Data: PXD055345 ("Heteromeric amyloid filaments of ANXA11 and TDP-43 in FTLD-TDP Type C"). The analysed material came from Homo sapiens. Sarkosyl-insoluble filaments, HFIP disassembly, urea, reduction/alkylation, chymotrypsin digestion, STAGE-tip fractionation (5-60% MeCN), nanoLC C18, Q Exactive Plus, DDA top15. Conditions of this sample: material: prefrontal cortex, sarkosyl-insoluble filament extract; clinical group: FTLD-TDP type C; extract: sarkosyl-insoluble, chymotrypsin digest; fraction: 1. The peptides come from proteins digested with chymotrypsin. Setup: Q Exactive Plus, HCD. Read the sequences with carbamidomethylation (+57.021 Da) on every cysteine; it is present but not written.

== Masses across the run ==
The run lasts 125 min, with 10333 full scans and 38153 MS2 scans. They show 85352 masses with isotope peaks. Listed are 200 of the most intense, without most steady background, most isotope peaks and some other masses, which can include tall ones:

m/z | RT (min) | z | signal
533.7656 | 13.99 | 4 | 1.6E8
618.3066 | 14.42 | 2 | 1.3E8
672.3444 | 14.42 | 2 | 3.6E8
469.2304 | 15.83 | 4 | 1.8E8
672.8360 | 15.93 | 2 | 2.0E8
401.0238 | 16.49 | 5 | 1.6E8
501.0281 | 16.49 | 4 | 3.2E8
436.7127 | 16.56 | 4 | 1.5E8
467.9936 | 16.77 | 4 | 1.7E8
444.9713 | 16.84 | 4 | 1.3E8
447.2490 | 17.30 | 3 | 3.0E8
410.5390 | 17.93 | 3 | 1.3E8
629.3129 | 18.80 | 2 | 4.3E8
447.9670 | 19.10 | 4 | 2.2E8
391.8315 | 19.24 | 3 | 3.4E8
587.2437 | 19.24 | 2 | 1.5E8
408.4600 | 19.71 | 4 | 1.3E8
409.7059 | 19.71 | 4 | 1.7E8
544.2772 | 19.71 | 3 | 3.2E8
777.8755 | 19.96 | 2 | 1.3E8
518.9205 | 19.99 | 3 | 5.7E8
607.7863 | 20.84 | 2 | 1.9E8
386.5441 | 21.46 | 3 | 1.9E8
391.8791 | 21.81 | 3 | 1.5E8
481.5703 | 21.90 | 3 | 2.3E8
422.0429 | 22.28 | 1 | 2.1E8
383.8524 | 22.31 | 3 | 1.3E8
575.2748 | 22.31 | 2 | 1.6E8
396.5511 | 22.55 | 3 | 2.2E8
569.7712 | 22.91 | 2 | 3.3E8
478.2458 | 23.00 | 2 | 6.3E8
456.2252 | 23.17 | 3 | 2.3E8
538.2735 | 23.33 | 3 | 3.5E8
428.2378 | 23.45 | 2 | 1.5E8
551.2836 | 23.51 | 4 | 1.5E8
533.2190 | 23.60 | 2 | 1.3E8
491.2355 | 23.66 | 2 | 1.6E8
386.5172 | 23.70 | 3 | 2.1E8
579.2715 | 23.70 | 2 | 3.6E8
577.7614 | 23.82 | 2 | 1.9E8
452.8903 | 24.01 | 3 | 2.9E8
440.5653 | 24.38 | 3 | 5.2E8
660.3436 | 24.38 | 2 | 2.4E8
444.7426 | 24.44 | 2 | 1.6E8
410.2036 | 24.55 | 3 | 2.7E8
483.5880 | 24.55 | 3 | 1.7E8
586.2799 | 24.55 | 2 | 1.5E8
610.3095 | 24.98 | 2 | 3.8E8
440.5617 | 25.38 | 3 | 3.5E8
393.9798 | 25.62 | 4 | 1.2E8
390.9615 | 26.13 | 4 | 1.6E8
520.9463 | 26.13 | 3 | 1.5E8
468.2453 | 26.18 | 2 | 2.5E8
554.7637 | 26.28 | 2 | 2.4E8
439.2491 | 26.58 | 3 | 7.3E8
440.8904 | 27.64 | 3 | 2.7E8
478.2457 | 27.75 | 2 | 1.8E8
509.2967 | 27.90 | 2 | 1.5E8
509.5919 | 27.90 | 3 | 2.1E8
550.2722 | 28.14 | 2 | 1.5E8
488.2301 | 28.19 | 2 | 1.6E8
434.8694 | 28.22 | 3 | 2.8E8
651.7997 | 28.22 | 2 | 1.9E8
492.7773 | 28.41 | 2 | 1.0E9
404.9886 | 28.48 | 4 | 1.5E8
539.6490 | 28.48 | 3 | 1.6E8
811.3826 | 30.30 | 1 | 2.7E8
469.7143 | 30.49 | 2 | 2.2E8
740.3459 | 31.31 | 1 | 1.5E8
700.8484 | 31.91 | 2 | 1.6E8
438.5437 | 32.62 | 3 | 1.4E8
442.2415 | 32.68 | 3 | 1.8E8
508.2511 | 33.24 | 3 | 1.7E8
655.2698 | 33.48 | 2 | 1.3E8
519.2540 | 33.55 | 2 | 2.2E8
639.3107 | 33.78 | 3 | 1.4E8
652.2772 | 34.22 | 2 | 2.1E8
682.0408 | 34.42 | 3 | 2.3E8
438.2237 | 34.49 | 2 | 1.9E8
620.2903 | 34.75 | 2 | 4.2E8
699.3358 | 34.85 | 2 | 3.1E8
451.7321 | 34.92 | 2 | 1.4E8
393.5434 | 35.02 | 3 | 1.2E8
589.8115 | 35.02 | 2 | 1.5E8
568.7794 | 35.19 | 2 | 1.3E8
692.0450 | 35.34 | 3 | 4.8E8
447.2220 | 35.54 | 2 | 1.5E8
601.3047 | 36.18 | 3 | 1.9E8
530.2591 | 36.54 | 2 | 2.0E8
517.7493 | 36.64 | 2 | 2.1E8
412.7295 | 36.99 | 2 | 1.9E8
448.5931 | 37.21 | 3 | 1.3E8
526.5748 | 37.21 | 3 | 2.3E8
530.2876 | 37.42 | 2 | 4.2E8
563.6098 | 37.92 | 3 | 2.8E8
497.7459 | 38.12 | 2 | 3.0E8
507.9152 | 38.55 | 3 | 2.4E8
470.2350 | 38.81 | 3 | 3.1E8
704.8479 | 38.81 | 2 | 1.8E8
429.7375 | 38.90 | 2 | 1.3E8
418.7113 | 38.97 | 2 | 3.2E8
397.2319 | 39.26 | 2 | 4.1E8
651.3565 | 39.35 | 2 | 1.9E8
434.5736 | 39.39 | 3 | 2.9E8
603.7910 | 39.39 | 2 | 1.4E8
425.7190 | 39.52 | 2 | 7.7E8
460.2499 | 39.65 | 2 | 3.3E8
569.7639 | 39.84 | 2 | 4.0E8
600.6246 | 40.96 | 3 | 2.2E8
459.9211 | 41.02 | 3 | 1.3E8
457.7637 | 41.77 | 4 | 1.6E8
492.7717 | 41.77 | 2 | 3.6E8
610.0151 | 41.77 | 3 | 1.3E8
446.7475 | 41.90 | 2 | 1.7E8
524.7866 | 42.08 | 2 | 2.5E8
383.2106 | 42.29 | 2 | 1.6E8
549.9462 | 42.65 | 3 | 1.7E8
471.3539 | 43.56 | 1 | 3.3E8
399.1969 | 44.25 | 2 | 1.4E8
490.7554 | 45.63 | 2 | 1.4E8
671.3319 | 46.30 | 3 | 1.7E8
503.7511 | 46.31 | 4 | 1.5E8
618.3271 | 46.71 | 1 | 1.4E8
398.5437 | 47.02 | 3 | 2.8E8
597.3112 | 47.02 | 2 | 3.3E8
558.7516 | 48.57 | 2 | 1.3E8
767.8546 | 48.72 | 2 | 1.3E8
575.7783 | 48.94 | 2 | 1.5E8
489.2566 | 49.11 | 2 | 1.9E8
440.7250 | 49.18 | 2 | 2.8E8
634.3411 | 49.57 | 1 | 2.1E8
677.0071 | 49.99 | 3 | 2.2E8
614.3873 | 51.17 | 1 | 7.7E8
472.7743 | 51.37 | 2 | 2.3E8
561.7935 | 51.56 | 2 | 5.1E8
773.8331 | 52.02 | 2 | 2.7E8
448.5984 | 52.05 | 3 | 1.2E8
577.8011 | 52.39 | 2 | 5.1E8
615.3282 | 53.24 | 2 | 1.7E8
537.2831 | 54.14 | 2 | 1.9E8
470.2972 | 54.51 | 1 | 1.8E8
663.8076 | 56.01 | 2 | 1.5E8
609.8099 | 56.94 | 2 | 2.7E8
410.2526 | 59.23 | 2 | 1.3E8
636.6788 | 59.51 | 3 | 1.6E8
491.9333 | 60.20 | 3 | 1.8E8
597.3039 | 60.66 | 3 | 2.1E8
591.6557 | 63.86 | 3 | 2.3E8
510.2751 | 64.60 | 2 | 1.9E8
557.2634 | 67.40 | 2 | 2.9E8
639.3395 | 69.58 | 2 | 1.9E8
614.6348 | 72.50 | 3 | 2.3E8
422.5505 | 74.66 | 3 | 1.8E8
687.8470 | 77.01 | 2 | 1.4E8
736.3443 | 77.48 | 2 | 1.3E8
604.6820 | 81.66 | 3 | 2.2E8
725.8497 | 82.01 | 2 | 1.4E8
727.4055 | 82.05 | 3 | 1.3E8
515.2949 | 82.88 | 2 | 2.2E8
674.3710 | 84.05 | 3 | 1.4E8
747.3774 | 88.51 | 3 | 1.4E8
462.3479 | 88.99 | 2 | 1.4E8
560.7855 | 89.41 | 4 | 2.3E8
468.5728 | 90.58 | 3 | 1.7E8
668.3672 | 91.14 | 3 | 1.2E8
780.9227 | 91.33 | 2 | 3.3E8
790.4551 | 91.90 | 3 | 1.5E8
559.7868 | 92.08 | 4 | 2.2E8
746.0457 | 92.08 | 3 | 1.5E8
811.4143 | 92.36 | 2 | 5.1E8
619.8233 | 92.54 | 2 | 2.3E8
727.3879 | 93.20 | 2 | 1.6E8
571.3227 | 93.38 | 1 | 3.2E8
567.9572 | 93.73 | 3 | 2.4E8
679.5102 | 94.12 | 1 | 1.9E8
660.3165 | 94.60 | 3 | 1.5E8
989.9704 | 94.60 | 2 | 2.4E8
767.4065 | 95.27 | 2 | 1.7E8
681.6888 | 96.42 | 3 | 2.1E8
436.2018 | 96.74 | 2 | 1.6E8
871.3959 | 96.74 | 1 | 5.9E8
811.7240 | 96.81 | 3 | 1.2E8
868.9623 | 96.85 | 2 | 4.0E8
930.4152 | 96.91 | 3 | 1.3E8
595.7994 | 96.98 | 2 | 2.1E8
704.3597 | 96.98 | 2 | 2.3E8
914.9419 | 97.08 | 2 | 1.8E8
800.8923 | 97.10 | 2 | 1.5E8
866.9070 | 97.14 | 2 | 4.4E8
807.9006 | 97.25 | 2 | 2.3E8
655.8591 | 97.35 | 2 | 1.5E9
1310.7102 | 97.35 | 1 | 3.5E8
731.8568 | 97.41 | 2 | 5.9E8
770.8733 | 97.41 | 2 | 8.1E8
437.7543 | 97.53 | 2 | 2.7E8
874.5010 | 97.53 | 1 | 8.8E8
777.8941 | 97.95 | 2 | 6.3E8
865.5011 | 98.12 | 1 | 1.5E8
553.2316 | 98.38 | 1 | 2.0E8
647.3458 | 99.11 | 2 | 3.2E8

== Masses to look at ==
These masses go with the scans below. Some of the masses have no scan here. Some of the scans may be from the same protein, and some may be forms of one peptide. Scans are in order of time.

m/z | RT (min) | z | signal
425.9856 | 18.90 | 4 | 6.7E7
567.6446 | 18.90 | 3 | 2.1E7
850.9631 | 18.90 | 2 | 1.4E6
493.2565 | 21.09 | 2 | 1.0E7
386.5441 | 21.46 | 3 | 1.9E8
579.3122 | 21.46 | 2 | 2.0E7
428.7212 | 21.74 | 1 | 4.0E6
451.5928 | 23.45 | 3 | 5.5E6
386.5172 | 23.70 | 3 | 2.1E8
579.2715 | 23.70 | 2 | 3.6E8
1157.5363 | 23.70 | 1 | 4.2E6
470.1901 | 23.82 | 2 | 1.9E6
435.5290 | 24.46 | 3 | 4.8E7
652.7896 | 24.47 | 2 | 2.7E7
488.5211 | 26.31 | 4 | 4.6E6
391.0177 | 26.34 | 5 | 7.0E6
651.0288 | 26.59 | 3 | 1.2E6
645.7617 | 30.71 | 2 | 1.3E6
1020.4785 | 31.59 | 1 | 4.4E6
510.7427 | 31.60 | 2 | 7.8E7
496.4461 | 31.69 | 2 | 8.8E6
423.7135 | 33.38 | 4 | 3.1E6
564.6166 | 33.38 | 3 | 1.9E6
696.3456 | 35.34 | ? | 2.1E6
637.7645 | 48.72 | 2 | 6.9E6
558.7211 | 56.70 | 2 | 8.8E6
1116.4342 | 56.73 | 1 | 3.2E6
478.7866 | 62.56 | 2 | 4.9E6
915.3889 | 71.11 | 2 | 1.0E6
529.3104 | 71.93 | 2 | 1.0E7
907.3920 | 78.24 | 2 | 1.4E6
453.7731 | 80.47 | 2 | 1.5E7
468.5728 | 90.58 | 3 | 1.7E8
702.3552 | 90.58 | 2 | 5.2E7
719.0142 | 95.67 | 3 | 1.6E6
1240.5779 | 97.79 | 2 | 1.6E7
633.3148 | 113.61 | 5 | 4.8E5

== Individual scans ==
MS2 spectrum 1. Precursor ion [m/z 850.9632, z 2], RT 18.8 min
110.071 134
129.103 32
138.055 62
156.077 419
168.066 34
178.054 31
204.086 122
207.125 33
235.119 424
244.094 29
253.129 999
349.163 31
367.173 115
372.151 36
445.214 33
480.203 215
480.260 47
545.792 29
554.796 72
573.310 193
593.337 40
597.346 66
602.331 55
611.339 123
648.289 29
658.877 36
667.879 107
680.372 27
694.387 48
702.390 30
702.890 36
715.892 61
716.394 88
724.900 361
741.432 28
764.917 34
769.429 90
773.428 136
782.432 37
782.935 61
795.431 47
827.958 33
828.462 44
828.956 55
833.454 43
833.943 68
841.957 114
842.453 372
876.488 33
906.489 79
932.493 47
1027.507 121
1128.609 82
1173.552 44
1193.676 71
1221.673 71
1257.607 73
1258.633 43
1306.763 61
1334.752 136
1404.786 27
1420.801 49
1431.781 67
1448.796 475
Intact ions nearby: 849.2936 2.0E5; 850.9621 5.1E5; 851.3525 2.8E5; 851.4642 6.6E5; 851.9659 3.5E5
Top hit: SRNSKPVHTTILNPH
Probability: 99%
Fragment matches: 156.077 y1, 253.129 y2, 367.173 y3, 480.260 y4, 593.337 y5, 694.387 y6, 795.431 y7, 932.493 y8, 1128.609 y10, 445.214 b4, 573.310 b5, 769.429 b7, 906.489 b8, 554.796 b10++, 1221.673 b11, 611.339 b11++, 1334.752 b12, 667.879 b12++, 1448.796 b13, 724.900 b13++, 773.428 b14++, 235.119 y2-H2O, 349.163 y3-H2O, 545.792 b10-H2O++, 602.331 b11-H2O++, 658.877 b12-H2O++, 1431.781 b13-NH3, 715.892 b13-H2O++, 716.394 b13-NH3++, 764.917 b14-NH3++, 741.432 a7, 1193.676 a11, 1306.763 a12, 1420.801 a13, 841.957 precursor-H2O++, 842.453 precursor-NH3++, 110.071 immonium H

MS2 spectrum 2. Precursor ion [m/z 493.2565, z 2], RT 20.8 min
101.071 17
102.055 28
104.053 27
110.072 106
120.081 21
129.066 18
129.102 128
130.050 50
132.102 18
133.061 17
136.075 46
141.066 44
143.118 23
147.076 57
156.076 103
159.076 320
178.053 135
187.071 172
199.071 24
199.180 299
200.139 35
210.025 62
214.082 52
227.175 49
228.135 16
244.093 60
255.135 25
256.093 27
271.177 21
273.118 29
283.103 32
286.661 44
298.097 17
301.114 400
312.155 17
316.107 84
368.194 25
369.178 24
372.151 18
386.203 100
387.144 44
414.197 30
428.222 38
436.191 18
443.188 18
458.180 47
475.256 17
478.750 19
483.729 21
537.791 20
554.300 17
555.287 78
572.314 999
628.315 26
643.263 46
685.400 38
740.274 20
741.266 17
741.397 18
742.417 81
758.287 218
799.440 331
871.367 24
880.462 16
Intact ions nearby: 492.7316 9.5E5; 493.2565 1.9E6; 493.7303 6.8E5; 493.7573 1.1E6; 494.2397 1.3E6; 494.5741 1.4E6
Top hit: DAGGIPRTAQ
Probability: 99%
Fragment matches: 147.076 y1, 572.314 y5, 286.661 y5++, 685.400 y6, 742.417 y7, 799.440 y8, 187.071 b2, 244.093 b3, 301.114 b4, 414.197 b5, 129.066 y1-H2O, 130.050 y1-NH3, 554.300 y5-H2O, 555.287 y5-NH3, 283.103 b4-H2O, 159.076 a2, 273.118 a4, 386.203 a5, 228.135 internal-GGI, 101.071 immonium Q

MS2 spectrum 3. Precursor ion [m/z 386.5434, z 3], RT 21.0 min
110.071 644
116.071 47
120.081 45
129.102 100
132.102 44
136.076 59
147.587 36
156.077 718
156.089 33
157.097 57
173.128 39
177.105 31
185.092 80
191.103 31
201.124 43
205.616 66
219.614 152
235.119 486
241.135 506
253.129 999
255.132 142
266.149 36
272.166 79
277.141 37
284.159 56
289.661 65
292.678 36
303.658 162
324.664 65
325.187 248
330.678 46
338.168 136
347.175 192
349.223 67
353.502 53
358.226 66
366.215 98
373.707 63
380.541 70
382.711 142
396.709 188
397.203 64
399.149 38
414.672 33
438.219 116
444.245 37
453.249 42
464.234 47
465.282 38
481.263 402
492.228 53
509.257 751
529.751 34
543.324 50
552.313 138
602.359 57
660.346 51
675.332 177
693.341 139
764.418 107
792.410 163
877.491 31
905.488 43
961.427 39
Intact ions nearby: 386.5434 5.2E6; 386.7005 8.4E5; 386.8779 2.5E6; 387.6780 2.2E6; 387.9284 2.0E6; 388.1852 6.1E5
Top hit: HRSGAPSVLPH
Probability: 99%
Fragment matches: 156.077 y1, 253.129 y2, 366.215 y3, 465.282 y4, 552.313 y5, 325.187 y6++, 147.587 b2++, 191.103 b3++, 438.219 b4, 219.614 b4++, 509.257 b5, 255.132 b5++, 303.658 b6++, 693.341 b7, 347.175 b7++, 792.410 b8, 396.709 b8++, 905.488 b9, 453.249 b9++, 235.119 y2-H2O, 277.141 b2-NH3, 492.228 b5-NH3, 675.332 b7-H2O, 338.168 b7-H2O++, 444.245 b9-H2O++, 481.263 a5, 764.418 a8, 380.541 precursor-H2O+++, 157.097 internal-PS-CO, 185.092 internal-PS, 266.149 internal-PSV-H2O, 284.159 internal-PSV, 110.071 immonium H

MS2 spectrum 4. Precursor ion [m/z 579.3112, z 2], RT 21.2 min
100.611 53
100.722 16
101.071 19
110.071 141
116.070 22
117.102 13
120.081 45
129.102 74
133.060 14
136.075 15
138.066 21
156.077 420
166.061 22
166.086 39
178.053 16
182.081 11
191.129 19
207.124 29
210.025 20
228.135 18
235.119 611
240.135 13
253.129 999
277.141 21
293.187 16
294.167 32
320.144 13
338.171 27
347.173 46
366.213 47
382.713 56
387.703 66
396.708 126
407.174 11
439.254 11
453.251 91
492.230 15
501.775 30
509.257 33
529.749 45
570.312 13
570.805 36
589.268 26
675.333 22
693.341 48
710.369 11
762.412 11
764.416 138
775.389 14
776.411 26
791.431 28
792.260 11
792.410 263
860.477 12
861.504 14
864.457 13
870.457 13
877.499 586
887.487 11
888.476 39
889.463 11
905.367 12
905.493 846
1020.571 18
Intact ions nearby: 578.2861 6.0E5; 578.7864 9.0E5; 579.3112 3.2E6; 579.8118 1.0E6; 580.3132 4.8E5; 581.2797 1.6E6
Same neutral mass as scan 3, at another charge and at about the same time. Shared peaks include that scan's b7++, b8, b8++, b9, b9++, y1, y2 and y3.
Top hit: HRSGAPSVLPH
Probability: 99%
Fragment matches: 156.077 y1, 253.129 y2, 366.213 y3, 864.457 y9, 294.167 b2, 509.257 b5, 693.341 b7, 347.173 b7++, 792.410 b8, 396.708 b8++, 905.493 b9, 453.251 b9++, 501.775 b10++, 138.066 y1-H2O, 235.119 y2-H2O, 277.141 b2-NH3, 492.230 b5-NH3, 675.333 b7-H2O, 338.171 b7-H2O++, 775.389 b8-NH3, 387.703 b8-H2O++, 887.487 b9-H2O, 888.476 b9-NH3, 764.416 a8, 877.499 a9, 110.071 immonium H

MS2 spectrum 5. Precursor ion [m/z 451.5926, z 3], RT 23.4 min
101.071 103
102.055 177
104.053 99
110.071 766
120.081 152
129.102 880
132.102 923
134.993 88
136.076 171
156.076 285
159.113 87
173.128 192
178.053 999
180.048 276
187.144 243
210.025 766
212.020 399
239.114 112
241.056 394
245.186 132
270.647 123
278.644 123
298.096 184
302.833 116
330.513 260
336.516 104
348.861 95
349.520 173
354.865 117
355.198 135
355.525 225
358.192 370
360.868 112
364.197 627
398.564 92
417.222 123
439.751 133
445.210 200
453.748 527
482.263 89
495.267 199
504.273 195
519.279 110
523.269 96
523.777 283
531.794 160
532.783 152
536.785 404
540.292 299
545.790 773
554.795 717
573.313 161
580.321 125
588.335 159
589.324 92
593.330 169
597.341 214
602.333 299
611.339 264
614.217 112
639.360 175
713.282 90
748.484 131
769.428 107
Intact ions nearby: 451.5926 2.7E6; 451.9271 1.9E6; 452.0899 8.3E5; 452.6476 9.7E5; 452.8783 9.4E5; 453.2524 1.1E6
Compared with scan 1, this peptide measures about 348.16 Da lighter. The peaks in common include that scan's b4, b5, b7, b10++ and b11++. Shifted by that mass: scan 1's y4 to 132.102 (y1 here), y5 to 245.186 (y2 here).
Top hit: SRNSKPVHTTIL
Probability: 99%
Fragment matches: 132.102 y1, 245.186 y2, 445.210 b4, 573.313 b5, 769.428 b7, 453.748 b8++, 504.273 b9++, 554.795 b10++, 611.339 b11++, 278.644 b5-NH3++, 495.267 b9-H2O++, 545.790 b10-H2O++, 602.333 b11-H2O++, 417.222 a4, 110.071 immonium H

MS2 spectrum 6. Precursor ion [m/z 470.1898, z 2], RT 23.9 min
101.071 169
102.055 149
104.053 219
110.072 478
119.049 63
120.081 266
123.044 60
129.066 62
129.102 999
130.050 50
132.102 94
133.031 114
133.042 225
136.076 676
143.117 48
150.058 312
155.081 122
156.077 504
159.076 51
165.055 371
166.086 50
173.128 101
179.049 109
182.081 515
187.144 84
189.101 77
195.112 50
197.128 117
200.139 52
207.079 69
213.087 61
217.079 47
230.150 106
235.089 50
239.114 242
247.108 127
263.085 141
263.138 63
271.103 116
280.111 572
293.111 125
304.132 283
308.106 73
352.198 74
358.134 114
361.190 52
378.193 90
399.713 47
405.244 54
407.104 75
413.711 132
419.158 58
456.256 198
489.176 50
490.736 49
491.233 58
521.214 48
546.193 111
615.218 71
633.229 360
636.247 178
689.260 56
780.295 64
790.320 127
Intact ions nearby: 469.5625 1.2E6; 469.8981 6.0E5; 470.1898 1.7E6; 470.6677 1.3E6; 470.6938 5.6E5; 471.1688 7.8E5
Top hit: TKMCDPGM
Probability: 90%
Fragment matches: 150.058 y1, 207.079 y2, 304.132 y3, 419.158 y4, 230.150 b2, 361.190 b3, 636.247 b5, 790.320 b7, 104.053 immonium M, 133.042 immonium C(cam)

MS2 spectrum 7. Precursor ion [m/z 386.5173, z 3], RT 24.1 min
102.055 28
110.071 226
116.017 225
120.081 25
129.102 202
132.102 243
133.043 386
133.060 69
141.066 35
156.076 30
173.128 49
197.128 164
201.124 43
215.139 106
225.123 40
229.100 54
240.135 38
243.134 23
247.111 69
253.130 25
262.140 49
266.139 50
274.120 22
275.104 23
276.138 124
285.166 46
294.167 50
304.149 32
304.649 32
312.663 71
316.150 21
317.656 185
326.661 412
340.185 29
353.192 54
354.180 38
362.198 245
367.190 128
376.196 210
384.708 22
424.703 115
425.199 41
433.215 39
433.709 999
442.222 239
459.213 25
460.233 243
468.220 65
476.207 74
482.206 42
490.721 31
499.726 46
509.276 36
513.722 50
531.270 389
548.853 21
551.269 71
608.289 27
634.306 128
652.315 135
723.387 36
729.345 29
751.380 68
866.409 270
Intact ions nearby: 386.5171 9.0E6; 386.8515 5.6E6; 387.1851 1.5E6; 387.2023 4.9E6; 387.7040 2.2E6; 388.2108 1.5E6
Top hit: HRQETVDCL
Probability: 99%
Fragment matches: 132.102 y1, 294.167 b2, 551.269 b4, 276.138 b4++, 652.315 b5, 326.661 b5++, 751.380 b6, 376.196 b6++, 866.409 b7, 433.709 b7++, 513.722 b8++, 274.120 y2-H2O, 634.306 b5-H2O, 317.656 b5-H2O++, 367.190 b6-H2O++, 424.703 b7-H2O++, 425.199 b7-NH3++, 723.387 a6, 173.128 internal-TV-CO, 201.124 internal-TV, 285.166 internal-RQ, 316.150 internal-TVD, 102.055 immonium E, 110.071 immonium H, 133.043 immonium C(cam)

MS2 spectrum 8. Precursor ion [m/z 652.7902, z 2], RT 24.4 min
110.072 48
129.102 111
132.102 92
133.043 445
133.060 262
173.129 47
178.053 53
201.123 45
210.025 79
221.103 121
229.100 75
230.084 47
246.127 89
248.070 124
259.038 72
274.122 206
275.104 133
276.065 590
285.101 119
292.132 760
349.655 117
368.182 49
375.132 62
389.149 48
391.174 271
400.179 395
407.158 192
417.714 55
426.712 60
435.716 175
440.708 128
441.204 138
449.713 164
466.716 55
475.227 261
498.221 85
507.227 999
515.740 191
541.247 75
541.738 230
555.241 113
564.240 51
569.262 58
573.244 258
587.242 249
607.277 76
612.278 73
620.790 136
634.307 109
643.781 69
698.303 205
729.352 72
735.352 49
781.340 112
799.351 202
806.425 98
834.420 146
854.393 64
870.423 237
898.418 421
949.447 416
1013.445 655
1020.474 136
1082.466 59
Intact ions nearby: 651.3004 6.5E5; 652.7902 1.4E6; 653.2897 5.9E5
Against scan 7, the neutral mass is about 147.04 Da heavier. The peaks in common include that scan's y1. Shifted by that mass, divided by the ion's charge: scan 7's b2 to 441.204 (b3 here), b4 to 698.303 (b5 here), b4++ to 349.655 (b5++ here), b5 to 799.351 (b6 here), b5++ to 400.179 (b6++ here).
Top hit: M(ox)HRQETVDCL
Probability: 98%
Fragment matches: 132.102 y1, 292.132 y2, 407.158 y3, 607.277 y5, 1020.474 y8, 285.101 b2, 441.204 b3, 569.262 b4, 698.303 b5, 349.655 b5++, 799.351 b6, 400.179 b6++, 898.418 b7, 449.713 b7++, 1013.445 b8, 507.227 b8++, 587.242 b9++, 274.122 y2-H2O, 389.149 y3-H2O, 221.103 b2-CH4SO, 634.307 b5-CH4SO, 735.352 b6-CH4SO, 781.340 b6-H2O, 391.174 b6-H2O++, 834.420 b7-CH4SO, 440.708 b7-H2O++, 949.447 b8-CH4SO, 498.221 b8-H2O++, 870.423 a7, 620.790 precursor-CH4SO++, 643.781 precursor-H2O++, 173.129 internal-TV-CO, 201.123 internal-TV, 248.070 internal-DC-CO, 276.065 internal-DC, 375.132 internal-VDC, 110.072 immonium H, 133.043 immonium C(cam)

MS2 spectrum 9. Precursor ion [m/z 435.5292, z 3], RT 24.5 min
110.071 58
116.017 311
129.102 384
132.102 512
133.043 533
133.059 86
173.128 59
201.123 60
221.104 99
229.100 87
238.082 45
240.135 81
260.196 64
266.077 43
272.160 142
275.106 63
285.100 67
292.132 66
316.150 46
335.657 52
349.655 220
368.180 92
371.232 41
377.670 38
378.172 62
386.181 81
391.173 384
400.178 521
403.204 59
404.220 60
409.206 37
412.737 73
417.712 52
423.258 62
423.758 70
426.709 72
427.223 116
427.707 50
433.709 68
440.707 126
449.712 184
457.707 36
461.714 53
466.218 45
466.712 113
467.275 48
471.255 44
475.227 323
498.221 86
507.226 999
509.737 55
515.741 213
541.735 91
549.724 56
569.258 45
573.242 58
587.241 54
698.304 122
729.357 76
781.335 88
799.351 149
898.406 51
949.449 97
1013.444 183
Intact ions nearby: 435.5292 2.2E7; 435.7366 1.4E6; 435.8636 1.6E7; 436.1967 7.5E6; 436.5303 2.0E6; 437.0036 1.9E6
The same neutral mass as scan 8, at another charge and at about the same time. Recurring here: scan 8's b6, b6++, b7++, b8, b8++, b9++, y1 and y2.
Top hit: M(ox)HRQETVDCL
Probability: 95%
Fragment matches: 132.102 y1, 292.132 y2, 285.100 b2, 221.104 b3++, 569.258 b4, 698.304 b5, 349.655 b5++, 799.351 b6, 400.178 b6++, 449.712 b7++, 1013.444 b8, 507.226 b8++, 587.241 b9++, 781.335 b6-H2O, 391.173 b6-H2O++, 440.707 b7-H2O++, 949.449 b8-CH4SO, 498.221 b8-H2O++, 173.128 internal-TV-CO, 201.123 internal-TV, 316.150 internal-TVD, 110.071 immonium H, 133.043 immonium C(cam)

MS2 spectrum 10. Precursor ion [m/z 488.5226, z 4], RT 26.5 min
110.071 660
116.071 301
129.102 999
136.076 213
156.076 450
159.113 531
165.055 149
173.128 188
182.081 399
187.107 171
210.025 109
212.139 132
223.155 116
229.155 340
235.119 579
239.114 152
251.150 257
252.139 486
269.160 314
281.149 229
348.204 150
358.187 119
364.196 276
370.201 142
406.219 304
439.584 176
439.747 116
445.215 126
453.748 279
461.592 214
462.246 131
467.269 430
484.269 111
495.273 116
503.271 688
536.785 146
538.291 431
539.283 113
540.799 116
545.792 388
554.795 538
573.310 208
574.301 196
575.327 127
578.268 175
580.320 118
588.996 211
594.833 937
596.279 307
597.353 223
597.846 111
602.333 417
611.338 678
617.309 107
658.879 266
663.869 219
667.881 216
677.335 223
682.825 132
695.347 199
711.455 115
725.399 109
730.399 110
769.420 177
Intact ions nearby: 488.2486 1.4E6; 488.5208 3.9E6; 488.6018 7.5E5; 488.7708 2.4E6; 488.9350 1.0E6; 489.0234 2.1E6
Relative to scan 1, this peptide measures about 250.15 Da heavier. The peaks in common include scan 1's b4, b5, b10++, b11++, b12++ and y1. Moved by the same mass: scan 1's y2 to 503.271 (y4 here), y3 to 617.309 (y5 here), y4 to 730.399 (y6 here).
Top hit: SRNSKPVHTTILNPHIH
Probability: 99%
Fragment matches: 156.076 y1, 269.160 y2, 406.219 y3, 136.076 y3+++, 503.271 y4, 252.139 y4++, 617.309 y5, 730.399 y6, 358.187 b3, 445.215 b4, 573.310 b5, 453.748 b8++, 554.795 b10++, 370.201 b10+++, 611.338 b11++, 667.881 b12++, 251.150 y2-H2O, 545.792 b10-H2O++, 602.333 b11-H2O++, 658.879 b12-H2O++, 484.269 precursor-NH3++++, 235.119 internal-PH, 239.114 internal-HT, 348.204 internal-PHI, 462.246 internal-LNPH, 110.071 immonium H

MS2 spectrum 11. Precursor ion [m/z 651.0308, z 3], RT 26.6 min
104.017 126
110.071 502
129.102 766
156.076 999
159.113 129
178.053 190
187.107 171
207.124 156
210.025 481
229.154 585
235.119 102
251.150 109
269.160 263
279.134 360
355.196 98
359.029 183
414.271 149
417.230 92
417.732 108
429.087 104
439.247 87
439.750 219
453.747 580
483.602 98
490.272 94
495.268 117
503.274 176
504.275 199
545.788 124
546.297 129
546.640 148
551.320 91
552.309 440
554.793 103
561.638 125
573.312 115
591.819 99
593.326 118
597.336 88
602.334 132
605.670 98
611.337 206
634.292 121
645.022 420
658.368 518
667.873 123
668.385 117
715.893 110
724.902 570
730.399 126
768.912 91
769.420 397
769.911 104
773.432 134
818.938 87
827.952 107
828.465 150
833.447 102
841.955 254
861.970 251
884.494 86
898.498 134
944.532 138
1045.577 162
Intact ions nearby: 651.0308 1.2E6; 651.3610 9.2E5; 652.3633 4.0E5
Same neutral mass as scan 10, in a different charge state and at about the same time. Shared peaks include that scan's b8++, b10++, b11++, b12++, y1, y2, y4 and y6.
Top hit: SRNSKPVHTTILNPHIH
Probability: 90%
Fragment matches: 156.076 y1, 269.160 y2, 503.274 y4, 730.399 y6, 944.532 y8, 1045.577 y9, 591.819 y10++, 573.312 b5, 769.420 b7, 453.747 b8++, 504.275 b9++, 554.793 b10++, 611.337 b11++, 667.873 b12++, 724.902 b13++, 773.432 b14++, 841.955 b15++, 898.498 b16++, 251.150 y2-H2O, 495.268 b9-H2O++, 545.788 b10-H2O++, 602.334 b11-H2O++, 715.893 b13-H2O++, 833.447 b15-NH3++, 645.022 precursor-H2O+++, 207.124 internal-PH-CO, 235.119 internal-PH, 110.071 immonium H

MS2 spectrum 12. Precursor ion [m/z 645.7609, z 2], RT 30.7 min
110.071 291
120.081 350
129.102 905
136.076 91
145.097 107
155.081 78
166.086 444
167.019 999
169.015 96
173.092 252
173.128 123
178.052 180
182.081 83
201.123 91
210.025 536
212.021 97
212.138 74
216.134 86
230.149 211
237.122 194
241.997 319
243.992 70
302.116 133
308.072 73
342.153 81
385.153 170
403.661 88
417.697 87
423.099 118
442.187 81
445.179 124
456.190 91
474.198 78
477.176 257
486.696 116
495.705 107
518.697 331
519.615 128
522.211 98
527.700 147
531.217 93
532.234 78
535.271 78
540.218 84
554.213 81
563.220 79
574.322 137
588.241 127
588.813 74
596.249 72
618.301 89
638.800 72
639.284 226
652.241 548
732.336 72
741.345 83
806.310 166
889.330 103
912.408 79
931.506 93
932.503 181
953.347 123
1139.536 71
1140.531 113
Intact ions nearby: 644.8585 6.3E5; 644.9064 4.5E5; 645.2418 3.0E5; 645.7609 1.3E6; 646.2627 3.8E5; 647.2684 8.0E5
Top hit: TKM(ox)CDPGM(ox)TAF
Probability: 99%
Fragment matches: 166.086 y1, 237.122 y2, 639.284 y6, 230.149 b2, 652.241 b5, 806.310 b7, 403.661 b7++, 953.347 b8, 477.176 b8++, 527.700 b9++, 563.220 b10++, 212.138 b2-H2O, 588.241 b5-CH4SO, 518.697 b9-H2O++, 554.213 b10-H2O++, 302.116 internal-PGM(ox), 423.099 internal-M(ox)CD, 474.198 internal-PGM(ox)TA, 120.081 immonium F

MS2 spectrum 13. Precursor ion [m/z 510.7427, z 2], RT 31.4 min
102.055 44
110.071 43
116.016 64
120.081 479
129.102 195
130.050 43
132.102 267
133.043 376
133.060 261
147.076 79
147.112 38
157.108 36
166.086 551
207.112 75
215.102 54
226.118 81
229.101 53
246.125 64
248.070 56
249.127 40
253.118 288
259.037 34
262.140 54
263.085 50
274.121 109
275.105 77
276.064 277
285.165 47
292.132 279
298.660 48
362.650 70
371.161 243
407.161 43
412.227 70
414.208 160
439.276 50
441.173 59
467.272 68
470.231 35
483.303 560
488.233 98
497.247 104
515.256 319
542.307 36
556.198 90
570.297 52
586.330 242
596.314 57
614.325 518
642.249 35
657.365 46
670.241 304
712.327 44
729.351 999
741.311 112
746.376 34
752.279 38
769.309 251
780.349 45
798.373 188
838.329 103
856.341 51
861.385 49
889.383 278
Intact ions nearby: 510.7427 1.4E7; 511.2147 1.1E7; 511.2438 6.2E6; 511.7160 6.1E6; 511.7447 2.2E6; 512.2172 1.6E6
Against scan 7, the neutral mass is about 137.06 Da lighter. The peaks in common include scan 7's y1. Shifted by that mass: scan 7's b4 to 414.208 (b3 here), b5 to 515.256 (b4 here), b6 to 614.325 (b5 here), b7 to 729.351 (b6 here).
Top hit: RQETVDCL
Probability: 99%
Fragment matches: 132.102 y1, 292.132 y2, 407.161 y3, 285.165 b2, 414.208 b3, 515.256 b4, 614.325 b5, 729.351 b6, 889.383 b7, 274.121 y2-H2O, 497.247 b4-H2O, 249.127 b4-H2O++, 596.314 b5-H2O, 298.660 b5-H2O++, 712.327 b6-NH3, 586.330 a5, 861.385 a7, 102.055 immonium E, 133.043 immonium C(cam)

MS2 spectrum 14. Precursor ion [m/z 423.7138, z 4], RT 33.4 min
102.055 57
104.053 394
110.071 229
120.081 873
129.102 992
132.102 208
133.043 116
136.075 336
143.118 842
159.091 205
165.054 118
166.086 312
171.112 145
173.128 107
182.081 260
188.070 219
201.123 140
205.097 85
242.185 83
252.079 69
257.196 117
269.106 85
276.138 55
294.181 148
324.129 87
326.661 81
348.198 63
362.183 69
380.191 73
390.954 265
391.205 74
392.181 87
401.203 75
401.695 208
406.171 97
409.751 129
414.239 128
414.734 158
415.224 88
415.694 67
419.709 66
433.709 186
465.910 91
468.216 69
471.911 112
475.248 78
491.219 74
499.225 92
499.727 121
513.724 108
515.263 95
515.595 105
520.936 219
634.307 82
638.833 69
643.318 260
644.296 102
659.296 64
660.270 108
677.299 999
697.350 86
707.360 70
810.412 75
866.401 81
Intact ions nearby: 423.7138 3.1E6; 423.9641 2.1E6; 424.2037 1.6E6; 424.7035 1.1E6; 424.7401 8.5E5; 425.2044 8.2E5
Top hit: MHRQETVDCLKKF
Probability: 95%
Fragment matches: 166.086 y1, 294.181 y2, 348.198 y5++, 810.412 y6, 475.248 y11+++, 520.936 y12+++, 390.954 y12++++, 269.106 b2, 392.181 b6++, 499.225 b8++, 102.055 immonium E, 104.053 immonium M, 110.071 immonium H, 120.081 immonium F, 133.043 immonium C(cam), 391.205 y12++++ isotope

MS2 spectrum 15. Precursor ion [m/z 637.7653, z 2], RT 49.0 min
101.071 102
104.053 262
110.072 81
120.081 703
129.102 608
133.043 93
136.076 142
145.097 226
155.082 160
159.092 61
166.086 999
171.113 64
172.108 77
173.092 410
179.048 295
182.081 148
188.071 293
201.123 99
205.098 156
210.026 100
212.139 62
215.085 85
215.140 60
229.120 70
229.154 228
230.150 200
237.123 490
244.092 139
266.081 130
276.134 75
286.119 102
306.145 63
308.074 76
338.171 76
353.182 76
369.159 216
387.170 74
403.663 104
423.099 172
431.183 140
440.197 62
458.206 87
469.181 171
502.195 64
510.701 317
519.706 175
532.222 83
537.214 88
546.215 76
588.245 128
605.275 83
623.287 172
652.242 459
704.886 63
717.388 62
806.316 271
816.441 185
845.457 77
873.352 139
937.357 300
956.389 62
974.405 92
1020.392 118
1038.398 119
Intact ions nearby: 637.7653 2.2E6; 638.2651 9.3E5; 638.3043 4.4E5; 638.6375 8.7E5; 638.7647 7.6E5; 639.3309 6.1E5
Compared with scan 12, this peptide measures about 15.99 Da lighter. Recurring here: that scan's b2, b5, b7, b7++, y1 and y2. Shifted by that mass, divided by the ion's charge: that scan's b8 to 937.357, b8++ to 469.181, b9++ to 519.706, y6 to 623.287.
Top hit: TKM(ox)CDPGMTAF
Probability: 99%
Fragment matches: 166.086 y1, 237.123 y2, 338.171 y3, 623.287 y6, 230.150 b2, 537.214 b4, 652.242 b5, 806.316 b7, 403.663 b7++, 937.357 b8, 469.181 b8++, 1038.398 b9, 519.706 b9++, 605.275 y6-H2O, 212.139 b2-H2O, 588.245 b5-CH4SO, 974.405 b9-CH4SO, 1020.392 b9-H2O, 510.701 b9-H2O++, 546.215 b10-H2O++, 145.097 internal-TA-CO, 155.082 internal-PG, 173.092 internal-TA, 308.074 internal-M(ox)C, 387.170 internal-PGMT, 423.099 internal-M(ox)CD, 458.206 internal-PGMTA, 104.053 immonium M, 120.081 immonium F, 133.043 immonium C(cam)

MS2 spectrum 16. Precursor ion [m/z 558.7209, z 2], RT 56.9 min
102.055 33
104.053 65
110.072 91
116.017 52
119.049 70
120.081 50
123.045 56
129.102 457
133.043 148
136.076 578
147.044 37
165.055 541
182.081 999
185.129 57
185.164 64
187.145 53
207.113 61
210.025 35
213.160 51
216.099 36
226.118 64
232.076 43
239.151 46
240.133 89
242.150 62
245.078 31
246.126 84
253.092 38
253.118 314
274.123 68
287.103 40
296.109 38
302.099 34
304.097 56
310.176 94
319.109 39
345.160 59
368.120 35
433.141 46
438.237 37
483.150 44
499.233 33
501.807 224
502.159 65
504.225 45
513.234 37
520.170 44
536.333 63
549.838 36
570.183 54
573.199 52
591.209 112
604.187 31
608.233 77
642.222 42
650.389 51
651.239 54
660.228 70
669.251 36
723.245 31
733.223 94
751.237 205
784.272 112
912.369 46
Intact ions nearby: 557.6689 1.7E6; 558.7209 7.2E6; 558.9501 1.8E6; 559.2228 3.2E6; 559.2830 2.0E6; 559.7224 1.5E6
Top hit: MGDESACIAY
Probability: 99%
Fragment matches: 182.081 y1, 253.118 y2, 304.097 b3, 433.141 b4, 520.170 b5, 591.209 b6, 751.237 b7, 502.159 b5-H2O, 573.199 b6-H2O, 733.223 b7-H2O, 723.245 a7, 185.129 internal-IA, 232.076 internal-AC, 245.078 internal-DE, 246.126 internal-CI-CO, 274.123 internal-CI, 302.099 internal-GDE, 319.109 internal-SAC, 345.160 internal-ACI, 102.055 immonium E, 104.053 immonium M, 133.043 immonium C(cam), 136.076 immonium Y
Further peaks fit a co-eluting peptide: DDHDSVDKIVIQKY (3+, m/z 558.95): 310.176 y2, 368.120 b3, 438.237 y3, 483.150 b4, 570.183 b5, 650.389 y5, 669.251 b6, 784.272 b7, 912.369 b8

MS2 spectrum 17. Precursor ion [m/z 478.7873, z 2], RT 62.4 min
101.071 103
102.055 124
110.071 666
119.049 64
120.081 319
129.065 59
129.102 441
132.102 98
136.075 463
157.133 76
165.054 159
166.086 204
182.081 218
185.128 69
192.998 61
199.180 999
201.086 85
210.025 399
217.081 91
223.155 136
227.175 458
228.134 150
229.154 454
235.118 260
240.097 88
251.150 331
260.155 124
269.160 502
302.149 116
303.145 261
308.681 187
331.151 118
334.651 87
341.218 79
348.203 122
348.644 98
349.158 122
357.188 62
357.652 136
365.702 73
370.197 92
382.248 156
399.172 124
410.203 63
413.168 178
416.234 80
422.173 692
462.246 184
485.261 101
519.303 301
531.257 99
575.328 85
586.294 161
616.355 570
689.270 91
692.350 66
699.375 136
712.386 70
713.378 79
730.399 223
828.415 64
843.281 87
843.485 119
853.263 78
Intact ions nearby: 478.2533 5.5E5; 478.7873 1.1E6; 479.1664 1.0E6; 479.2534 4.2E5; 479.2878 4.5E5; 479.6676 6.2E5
Top hit: ILNPHIHL
Probability: 99%
Fragment matches: 132.102 y1, 269.160 y2, 382.248 y3, 519.303 y4, 260.155 y4++, 616.355 y5, 308.681 y5++, 730.399 y6, 365.702 y6++, 843.485 y7, 227.175 b2, 341.218 b3, 575.328 b5, 251.150 y2-H2O, 713.378 y6-NH3, 357.188 y6-NH3++, 199.180 a2, 348.203 internal-PHI, 349.158 internal-NPH, 462.246 internal-LNPH, 485.261 internal-PHIH, 110.071 immonium H

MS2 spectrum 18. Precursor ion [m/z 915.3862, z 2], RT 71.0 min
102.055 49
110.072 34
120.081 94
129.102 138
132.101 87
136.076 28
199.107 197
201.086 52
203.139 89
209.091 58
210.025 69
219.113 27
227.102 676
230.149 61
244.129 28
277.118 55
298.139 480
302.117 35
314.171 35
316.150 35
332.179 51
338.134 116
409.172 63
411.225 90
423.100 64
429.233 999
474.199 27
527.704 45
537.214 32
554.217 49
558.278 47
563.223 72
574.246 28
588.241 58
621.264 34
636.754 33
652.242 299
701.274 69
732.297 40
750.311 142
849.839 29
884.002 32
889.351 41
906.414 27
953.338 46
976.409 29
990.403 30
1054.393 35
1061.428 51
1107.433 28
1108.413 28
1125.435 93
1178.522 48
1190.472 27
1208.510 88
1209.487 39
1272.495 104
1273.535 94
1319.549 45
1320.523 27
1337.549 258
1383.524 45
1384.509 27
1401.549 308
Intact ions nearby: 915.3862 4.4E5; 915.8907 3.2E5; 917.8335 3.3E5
Relative to scan 12, this peptide measures about 539.25 Da heavier. The peaks in common include that scan's b2, b5, b8, b9++ and b10++. Moved by the same mass: scan 12's y6 to 1178.522 (y11 here).
Top hit: TKM(ox)CDPGM(ox)TAFEPEAL
Probability: 98%
Fragment matches: 132.101 y1, 203.139 y2, 332.179 y3, 429.233 y4, 558.278 y5, 1178.522 y11, 230.149 b2, 537.214 b4, 652.242 b5, 953.338 b8, 1054.393 b9, 527.704 b9++, 1125.435 b10, 563.223 b10++, 1272.495 b11, 636.754 b11++, 1401.549 b12, 701.274 b12++, 849.839 b15++, 314.171 y3-H2O, 411.225 y4-H2O, 588.241 b5-CH4SO, 889.351 b8-CH4SO, 990.403 b9-CH4SO, 1107.433 b10-H2O, 1108.413 b10-NH3, 554.217 b10-H2O++, 1208.510 b11-CH4SO, 1337.549 b12-CH4SO, 1383.524 b12-H2O, 1384.509 b12-NH3, 199.107 internal-EP-CO, 201.086 internal-EA, 209.091 internal-EP-H2O, 219.113 internal-AF, 227.102 internal-EP, 277.118 internal-FE, 298.139 internal-PEA, 302.117 internal-PGM(ox), 423.100 internal-M(ox)CD, 474.199 internal-PGM(ox)TA, 621.264 internal-PGM(ox)TAF, 102.055 immonium E, 120.081 immonium F

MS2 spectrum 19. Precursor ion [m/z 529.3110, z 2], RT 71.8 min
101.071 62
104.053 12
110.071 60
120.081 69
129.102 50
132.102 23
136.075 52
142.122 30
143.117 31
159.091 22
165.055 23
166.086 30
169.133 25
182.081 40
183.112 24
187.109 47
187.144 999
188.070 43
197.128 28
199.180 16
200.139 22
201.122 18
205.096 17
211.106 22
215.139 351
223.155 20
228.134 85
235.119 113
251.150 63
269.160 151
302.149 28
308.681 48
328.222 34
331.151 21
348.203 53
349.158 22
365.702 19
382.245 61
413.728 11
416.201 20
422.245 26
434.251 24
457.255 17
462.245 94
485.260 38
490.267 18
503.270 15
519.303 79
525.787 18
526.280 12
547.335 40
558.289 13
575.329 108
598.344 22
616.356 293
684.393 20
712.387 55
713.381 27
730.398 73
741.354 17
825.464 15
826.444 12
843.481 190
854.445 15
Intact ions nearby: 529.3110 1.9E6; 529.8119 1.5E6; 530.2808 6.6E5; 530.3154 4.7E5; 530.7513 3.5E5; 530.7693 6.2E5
Against scan 17, the neutral mass is about 101.05 Da heavier. Shared peaks include that scan's y2, y3, y4, y5, y5++, y6, y6++ and y7. Moved by the same mass: that scan's b2 to 328.222 (b3 here).
Top hit: TILNPHIHL
Probability: 99%
Fragment matches: 132.102 y1, 269.160 y2, 382.245 y3, 519.303 y4, 616.356 y5, 308.681 y5++, 730.398 y6, 365.702 y6++, 843.481 y7, 422.245 y7++, 215.139 b2, 328.222 b3, 251.150 y2-H2O, 413.728 y7-NH3++, 197.128 b2-H2O, 187.144 a2, 200.139 internal-LN-CO, 228.134 internal-LN, 235.119 internal-PH, 348.203 internal-PHI, 349.158 internal-NPH, 462.245 internal-LNPH, 485.260 internal-PHIH, 110.071 immonium H

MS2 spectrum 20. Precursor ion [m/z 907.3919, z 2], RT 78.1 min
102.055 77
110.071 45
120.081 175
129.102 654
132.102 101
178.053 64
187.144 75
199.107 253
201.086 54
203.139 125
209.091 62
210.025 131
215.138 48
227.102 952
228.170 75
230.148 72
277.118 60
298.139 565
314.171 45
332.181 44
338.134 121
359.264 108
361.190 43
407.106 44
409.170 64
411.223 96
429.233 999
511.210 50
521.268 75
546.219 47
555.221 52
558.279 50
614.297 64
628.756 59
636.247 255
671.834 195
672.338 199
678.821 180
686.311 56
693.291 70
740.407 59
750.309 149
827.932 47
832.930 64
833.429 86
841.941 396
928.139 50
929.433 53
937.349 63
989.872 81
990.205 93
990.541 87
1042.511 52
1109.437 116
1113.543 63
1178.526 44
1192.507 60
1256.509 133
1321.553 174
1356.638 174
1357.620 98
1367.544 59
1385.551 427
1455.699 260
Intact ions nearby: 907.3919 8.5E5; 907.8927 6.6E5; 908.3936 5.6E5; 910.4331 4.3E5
Compared with scan 18, the neutral mass is about 15.99 Da lighter. Recurring here: scan 18's b2, y1, y2, y3, y4, y5 and y11. Moved by the same mass, divided by the ion's charge: scan 18's b5 to 636.247, b8 to 937.349, b10 to 1109.437, b10++ to 555.221, b11 to 1256.509.
Top hit: TKMCDPGM(ox)TAFEPEAL
Probability: 98%
Fragment matches: 132.102 y1, 203.139 y2, 332.181 y3, 429.233 y4, 558.279 y5, 1178.526 y11, 230.148 b2, 361.190 b3, 636.247 b5, 937.349 b8, 1109.437 b10, 555.221 b10++, 1256.509 b11, 628.756 b11++, 1385.551 b12, 314.171 y3-H2O, 411.223 y4-H2O, 546.219 b10-H2O++, 1192.507 b11-CH4SO, 1321.553 b12-CH4SO, 1367.544 b12-H2O, 298.139 internal-PEA, 407.106 internal-MCD, 102.055 immonium E, 120.081 immonium F

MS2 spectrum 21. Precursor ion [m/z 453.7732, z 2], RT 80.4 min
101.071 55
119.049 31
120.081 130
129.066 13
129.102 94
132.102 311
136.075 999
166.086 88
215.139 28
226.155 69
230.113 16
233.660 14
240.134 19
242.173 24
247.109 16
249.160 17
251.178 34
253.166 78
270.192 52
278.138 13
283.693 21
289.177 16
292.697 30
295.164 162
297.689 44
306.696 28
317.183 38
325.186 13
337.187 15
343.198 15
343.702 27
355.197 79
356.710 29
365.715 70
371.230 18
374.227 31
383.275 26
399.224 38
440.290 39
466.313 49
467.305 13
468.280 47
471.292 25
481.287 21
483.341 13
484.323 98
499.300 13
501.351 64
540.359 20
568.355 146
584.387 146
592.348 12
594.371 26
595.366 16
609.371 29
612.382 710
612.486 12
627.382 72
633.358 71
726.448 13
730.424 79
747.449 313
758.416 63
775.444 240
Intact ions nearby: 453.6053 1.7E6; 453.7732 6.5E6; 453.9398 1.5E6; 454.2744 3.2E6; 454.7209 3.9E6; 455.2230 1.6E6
Top hit: IRITQYL
Probability: 40%
Competing matches: IRLTQYI - 40%
The I/L forms fit the peaks equally well.
Fragment matches under the best match: 132.102 y1, 295.164 y2, 270.192 b2, 383.275 b3, 484.323 b4, 612.382 b5, 306.696 b5++, 775.444 b6, 253.166 b2-NH3, 466.313 b4-H2O, 233.660 b4-H2O++, 594.371 b5-H2O, 297.689 b5-H2O++, 758.416 b6-NH3, 584.387 a5, 747.449 a6, 215.139 internal-IT, 230.113 internal-TQ, 325.186 internal-ITQ-H2O, 343.198 internal-ITQ, 499.300 internal-RITQ, 101.071 immonium Q, 136.075 immonium Y

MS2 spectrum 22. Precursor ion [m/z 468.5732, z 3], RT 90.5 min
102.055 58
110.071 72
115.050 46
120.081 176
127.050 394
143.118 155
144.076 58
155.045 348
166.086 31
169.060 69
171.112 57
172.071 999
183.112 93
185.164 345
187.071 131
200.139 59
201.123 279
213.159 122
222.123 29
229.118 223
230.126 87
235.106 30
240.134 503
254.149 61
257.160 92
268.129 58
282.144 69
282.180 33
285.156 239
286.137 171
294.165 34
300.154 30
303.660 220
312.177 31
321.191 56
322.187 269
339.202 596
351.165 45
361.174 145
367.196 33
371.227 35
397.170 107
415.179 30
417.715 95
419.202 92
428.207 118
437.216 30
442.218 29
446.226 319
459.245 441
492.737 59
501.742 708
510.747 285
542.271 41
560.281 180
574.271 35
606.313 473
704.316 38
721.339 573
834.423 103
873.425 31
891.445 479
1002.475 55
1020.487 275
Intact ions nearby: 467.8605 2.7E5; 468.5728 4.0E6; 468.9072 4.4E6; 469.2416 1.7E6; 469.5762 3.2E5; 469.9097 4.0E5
Top hit: GNLVEGLDFHRF
Probability: 99%
Fragment matches: 166.086 y1, 322.187 y2, 459.245 y3, 230.126 y3++, 606.313 y4, 303.660 y4++, 721.339 y5, 361.174 y5++, 834.423 y6, 417.715 y6++, 891.445 y7, 446.226 y7++, 1020.487 y8, 510.747 y8++, 560.281 y9++, 172.071 b2, 285.156 b3, 442.218 y3-NH3, 704.316 y5-NH3, 1002.475 y8-H2O, 501.742 y8-H2O++, 155.045 b2-NH3, 268.129 b3-NH3, 367.196 b4-NH3, 144.076 a2, 257.160 a3, 143.118 internal-GL-CO, 169.060 internal-EG-H2O, 171.112 internal-GL, 185.164 internal-LV-CO, 187.071 internal-EG, 201.123 internal-VE-CO, 213.159 internal-LV, 229.118 internal-VE, 282.144 internal-EGL-H2O, 286.137 internal-VEG, 294.165 internal-HR, 300.154 internal-EGL, 415.179 internal-EGLD, 102.055 immonium E, 110.071 immonium H, 120.081 immonium F

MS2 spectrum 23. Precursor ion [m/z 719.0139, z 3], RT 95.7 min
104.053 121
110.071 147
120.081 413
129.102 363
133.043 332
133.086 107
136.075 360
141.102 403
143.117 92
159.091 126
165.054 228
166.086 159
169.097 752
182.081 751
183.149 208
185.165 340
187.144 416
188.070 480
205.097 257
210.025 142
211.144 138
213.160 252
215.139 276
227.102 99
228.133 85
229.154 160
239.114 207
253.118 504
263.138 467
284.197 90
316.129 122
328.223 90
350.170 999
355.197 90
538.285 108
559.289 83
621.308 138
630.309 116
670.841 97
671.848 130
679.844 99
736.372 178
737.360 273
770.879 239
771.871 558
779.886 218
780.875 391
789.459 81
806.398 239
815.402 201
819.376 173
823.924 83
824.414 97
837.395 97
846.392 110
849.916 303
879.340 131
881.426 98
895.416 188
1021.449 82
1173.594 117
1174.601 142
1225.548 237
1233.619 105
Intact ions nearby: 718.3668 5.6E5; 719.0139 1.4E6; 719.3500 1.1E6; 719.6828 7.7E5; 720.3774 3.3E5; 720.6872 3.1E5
Top hit: TILNPHIHLMGDESACIAY
Probability: 99%
Fragment matches: 182.081 y1, 253.118 y2, 215.139 b2, 328.223 b3, 789.459 b7, 671.848 b12++, 736.372 b13++, 779.886 b14++, 815.402 b15++, 895.416 b16++, 770.879 b14-H2O++, 806.398 b15-H2O++, 187.144 a2, 104.053 immonium M, 110.071 immonium H, 133.043 immonium C(cam), 136.075 immonium Y

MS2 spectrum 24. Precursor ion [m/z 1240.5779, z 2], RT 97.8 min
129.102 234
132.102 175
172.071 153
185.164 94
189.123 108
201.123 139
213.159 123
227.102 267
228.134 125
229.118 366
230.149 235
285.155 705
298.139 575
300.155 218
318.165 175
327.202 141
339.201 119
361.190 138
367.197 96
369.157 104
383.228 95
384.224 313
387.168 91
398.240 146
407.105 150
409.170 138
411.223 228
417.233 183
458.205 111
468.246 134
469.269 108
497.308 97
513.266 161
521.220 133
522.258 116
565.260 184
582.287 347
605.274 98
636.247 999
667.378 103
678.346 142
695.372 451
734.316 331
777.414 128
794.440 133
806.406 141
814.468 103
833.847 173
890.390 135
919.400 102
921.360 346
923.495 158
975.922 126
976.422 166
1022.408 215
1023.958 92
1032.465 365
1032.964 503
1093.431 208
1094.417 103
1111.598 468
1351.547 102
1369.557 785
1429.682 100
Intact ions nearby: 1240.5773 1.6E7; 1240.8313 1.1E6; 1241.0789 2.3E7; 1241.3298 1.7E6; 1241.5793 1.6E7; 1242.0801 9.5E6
Relative to scan 6, the neutral mass is about 1540.78 Da heavier. Shared peaks include that scan's b2, b3 and b5.
Top hit: TKMCDPGMTAFEPEALGNLVEGL
Probability: 99%
Fragment matches: 132.102 y1, 189.123 y2, 318.165 y3, 417.233 y4, 814.468 y8, 1111.598 y11, 230.149 b2, 361.190 b3, 521.220 b4, 636.247 b5, 921.360 b8, 1022.408 b9, 1369.557 b12, 833.847 b15++, 890.390 b16++, 975.922 b18++, 1032.465 b19++, 300.155 y3-H2O, 1351.547 b12-H2O, 1023.958 b19-NH3++, 285.155 internal-LGN, 298.139 internal-PEA, 327.202 internal-NLV, 384.224 internal-GNLV, 387.168 internal-PGMT, 398.240 internal-LGNL, 407.105 internal-MCD, 411.223 internal-PEAL, 458.205 internal-PGMTA, 468.246 internal-PEALG, 582.287 internal-PEALGN, 605.274 internal-PGMTAF, 976.422 b18++ isotope, 1032.964 b19++ isotope

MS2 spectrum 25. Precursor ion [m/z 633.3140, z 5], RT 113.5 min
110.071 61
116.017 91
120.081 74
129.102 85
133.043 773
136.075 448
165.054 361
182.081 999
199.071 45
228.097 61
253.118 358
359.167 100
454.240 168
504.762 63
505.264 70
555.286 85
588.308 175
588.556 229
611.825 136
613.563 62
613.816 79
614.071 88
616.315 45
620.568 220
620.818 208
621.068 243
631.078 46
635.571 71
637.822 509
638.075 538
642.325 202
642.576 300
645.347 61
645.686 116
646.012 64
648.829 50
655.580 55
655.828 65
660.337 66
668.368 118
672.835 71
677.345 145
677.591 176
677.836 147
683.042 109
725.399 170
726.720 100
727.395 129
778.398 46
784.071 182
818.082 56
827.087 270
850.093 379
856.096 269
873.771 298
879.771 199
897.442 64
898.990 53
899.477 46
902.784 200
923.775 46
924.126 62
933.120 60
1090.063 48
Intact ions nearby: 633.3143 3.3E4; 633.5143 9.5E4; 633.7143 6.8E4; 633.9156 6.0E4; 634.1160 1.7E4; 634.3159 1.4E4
Top hit: SRN(deam)SKPVHTTILNPHIHLMGDESACIAY
Probability: 90%
Fragment matches: 182.081 y1, 253.118 y2, 359.167 b3, 454.240 b8++, 504.762 b9++, 555.286 b10++, 611.825 b11++, 668.368 b12++, 725.399 b13++, 898.990 b16++, 645.347 b17+++, 683.042 b18+++, 726.720 b19+++, 784.071 b21+++, 827.087 b22+++, 856.096 b23+++, 879.771 b24+++, 933.120 b25+++, 110.071 immonium H, 133.043 immonium C(cam), 136.075 immonium Y, 505.264 b9++ isotope, 645.686 b17+++ isotope

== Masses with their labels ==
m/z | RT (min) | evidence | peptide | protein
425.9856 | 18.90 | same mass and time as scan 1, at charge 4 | SRNSKPVHTTILNPH | CAMK2A
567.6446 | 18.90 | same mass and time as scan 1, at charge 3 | SRNSKPVHTTILNPH | CAMK2A
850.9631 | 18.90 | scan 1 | SRNSKPVHTTILNPH | CAMK2A
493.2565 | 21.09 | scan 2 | DAGGIPRTAQ | CAMK2A
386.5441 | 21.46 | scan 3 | HRSGAPSVLPH | CAMK2A
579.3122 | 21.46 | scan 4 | HRSGAPSVLPH | CAMK2A
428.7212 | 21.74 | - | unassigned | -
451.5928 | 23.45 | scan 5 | SRNSKPVHTTIL | CAMK2A
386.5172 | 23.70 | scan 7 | HRQETVDCL | CAMK2A (or a close relative)
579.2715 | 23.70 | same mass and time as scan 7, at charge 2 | HRQETVDCL | CAMK2A (or a close relative)
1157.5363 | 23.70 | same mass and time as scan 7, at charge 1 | HRQETVDCL | CAMK2A (or a close relative)
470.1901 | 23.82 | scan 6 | TKMCDPGM | CAMK2A
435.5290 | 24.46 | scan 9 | M(ox)HRQETVDCL | CAMK2A (or a close relative)
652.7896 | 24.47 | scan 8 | M(ox)HRQETVDCL | CAMK2A (or a close relative)
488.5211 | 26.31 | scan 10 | SRNSKPVHTTILNPHIH | CAMK2A
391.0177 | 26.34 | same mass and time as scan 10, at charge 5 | SRNSKPVHTTILNPHIH | CAMK2A
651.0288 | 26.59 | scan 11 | SRNSKPVHTTILNPHIH | CAMK2A
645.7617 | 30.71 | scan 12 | TKM(ox)CDPGM(ox)TAF | CAMK2A
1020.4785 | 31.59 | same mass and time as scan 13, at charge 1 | RQETVDCL | CAMK2A (or a close relative)
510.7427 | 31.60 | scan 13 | RQETVDCL | CAMK2A (or a close relative)
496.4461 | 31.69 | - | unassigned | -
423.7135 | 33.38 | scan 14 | MHRQETVDCLKKF | CAMK2A (or a close relative)
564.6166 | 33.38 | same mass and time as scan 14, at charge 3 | MHRQETVDCLKKF | CAMK2A (or a close relative)
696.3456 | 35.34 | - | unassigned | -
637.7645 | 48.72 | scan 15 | TKM(ox)CDPGMTAF | CAMK2A
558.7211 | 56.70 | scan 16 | MGDESACIAY | CAMK2A
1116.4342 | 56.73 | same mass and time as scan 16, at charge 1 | MGDESACIAY | CAMK2A
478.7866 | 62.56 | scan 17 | ILNPHIHL | CAMK2A
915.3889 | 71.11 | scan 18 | TKM(ox)CDPGM(ox)TAFEPEAL | CAMK2A
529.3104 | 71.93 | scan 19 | TILNPHIHL | CAMK2A
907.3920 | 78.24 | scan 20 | TKMCDPGM(ox)TAFEPEAL | CAMK2A
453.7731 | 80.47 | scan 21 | IRITQYL (only a guess) | CAMK2A (or a close relative), if the peptide is right
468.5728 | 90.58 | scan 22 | GNLVEGLDFHRF | CAMK2A
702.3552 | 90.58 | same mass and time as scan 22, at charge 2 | GNLVEGLDFHRF | CAMK2A
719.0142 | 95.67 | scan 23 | TILNPHIHLMGDESACIAY | CAMK2A
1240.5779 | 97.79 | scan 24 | TKMCDPGMTAFEPEALGNLVEGL | CAMK2A
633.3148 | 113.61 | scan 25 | SRN(deam)SKPVHTTILNPHIHLMGDESACIAY | CAMK2A

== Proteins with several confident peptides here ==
- Scans 1, 2, 3, 4, 5, 6, 7, 8, 9, 10, 11, 12, 13, 14, 15, 16, 17, 18, 19, 20, 22, 23, 24 and 25: 19 peptides of Calcium/calmodulin-dependent protein kinase type II subunit alpha (CAMK2A, Q9UQM7). These scans cover residues 281-293, 370-397, 404-431, 439-448 and 468-478 of its 478 residues. 4 of the peptides could also come from a close relative. Scan 21 may belong here too.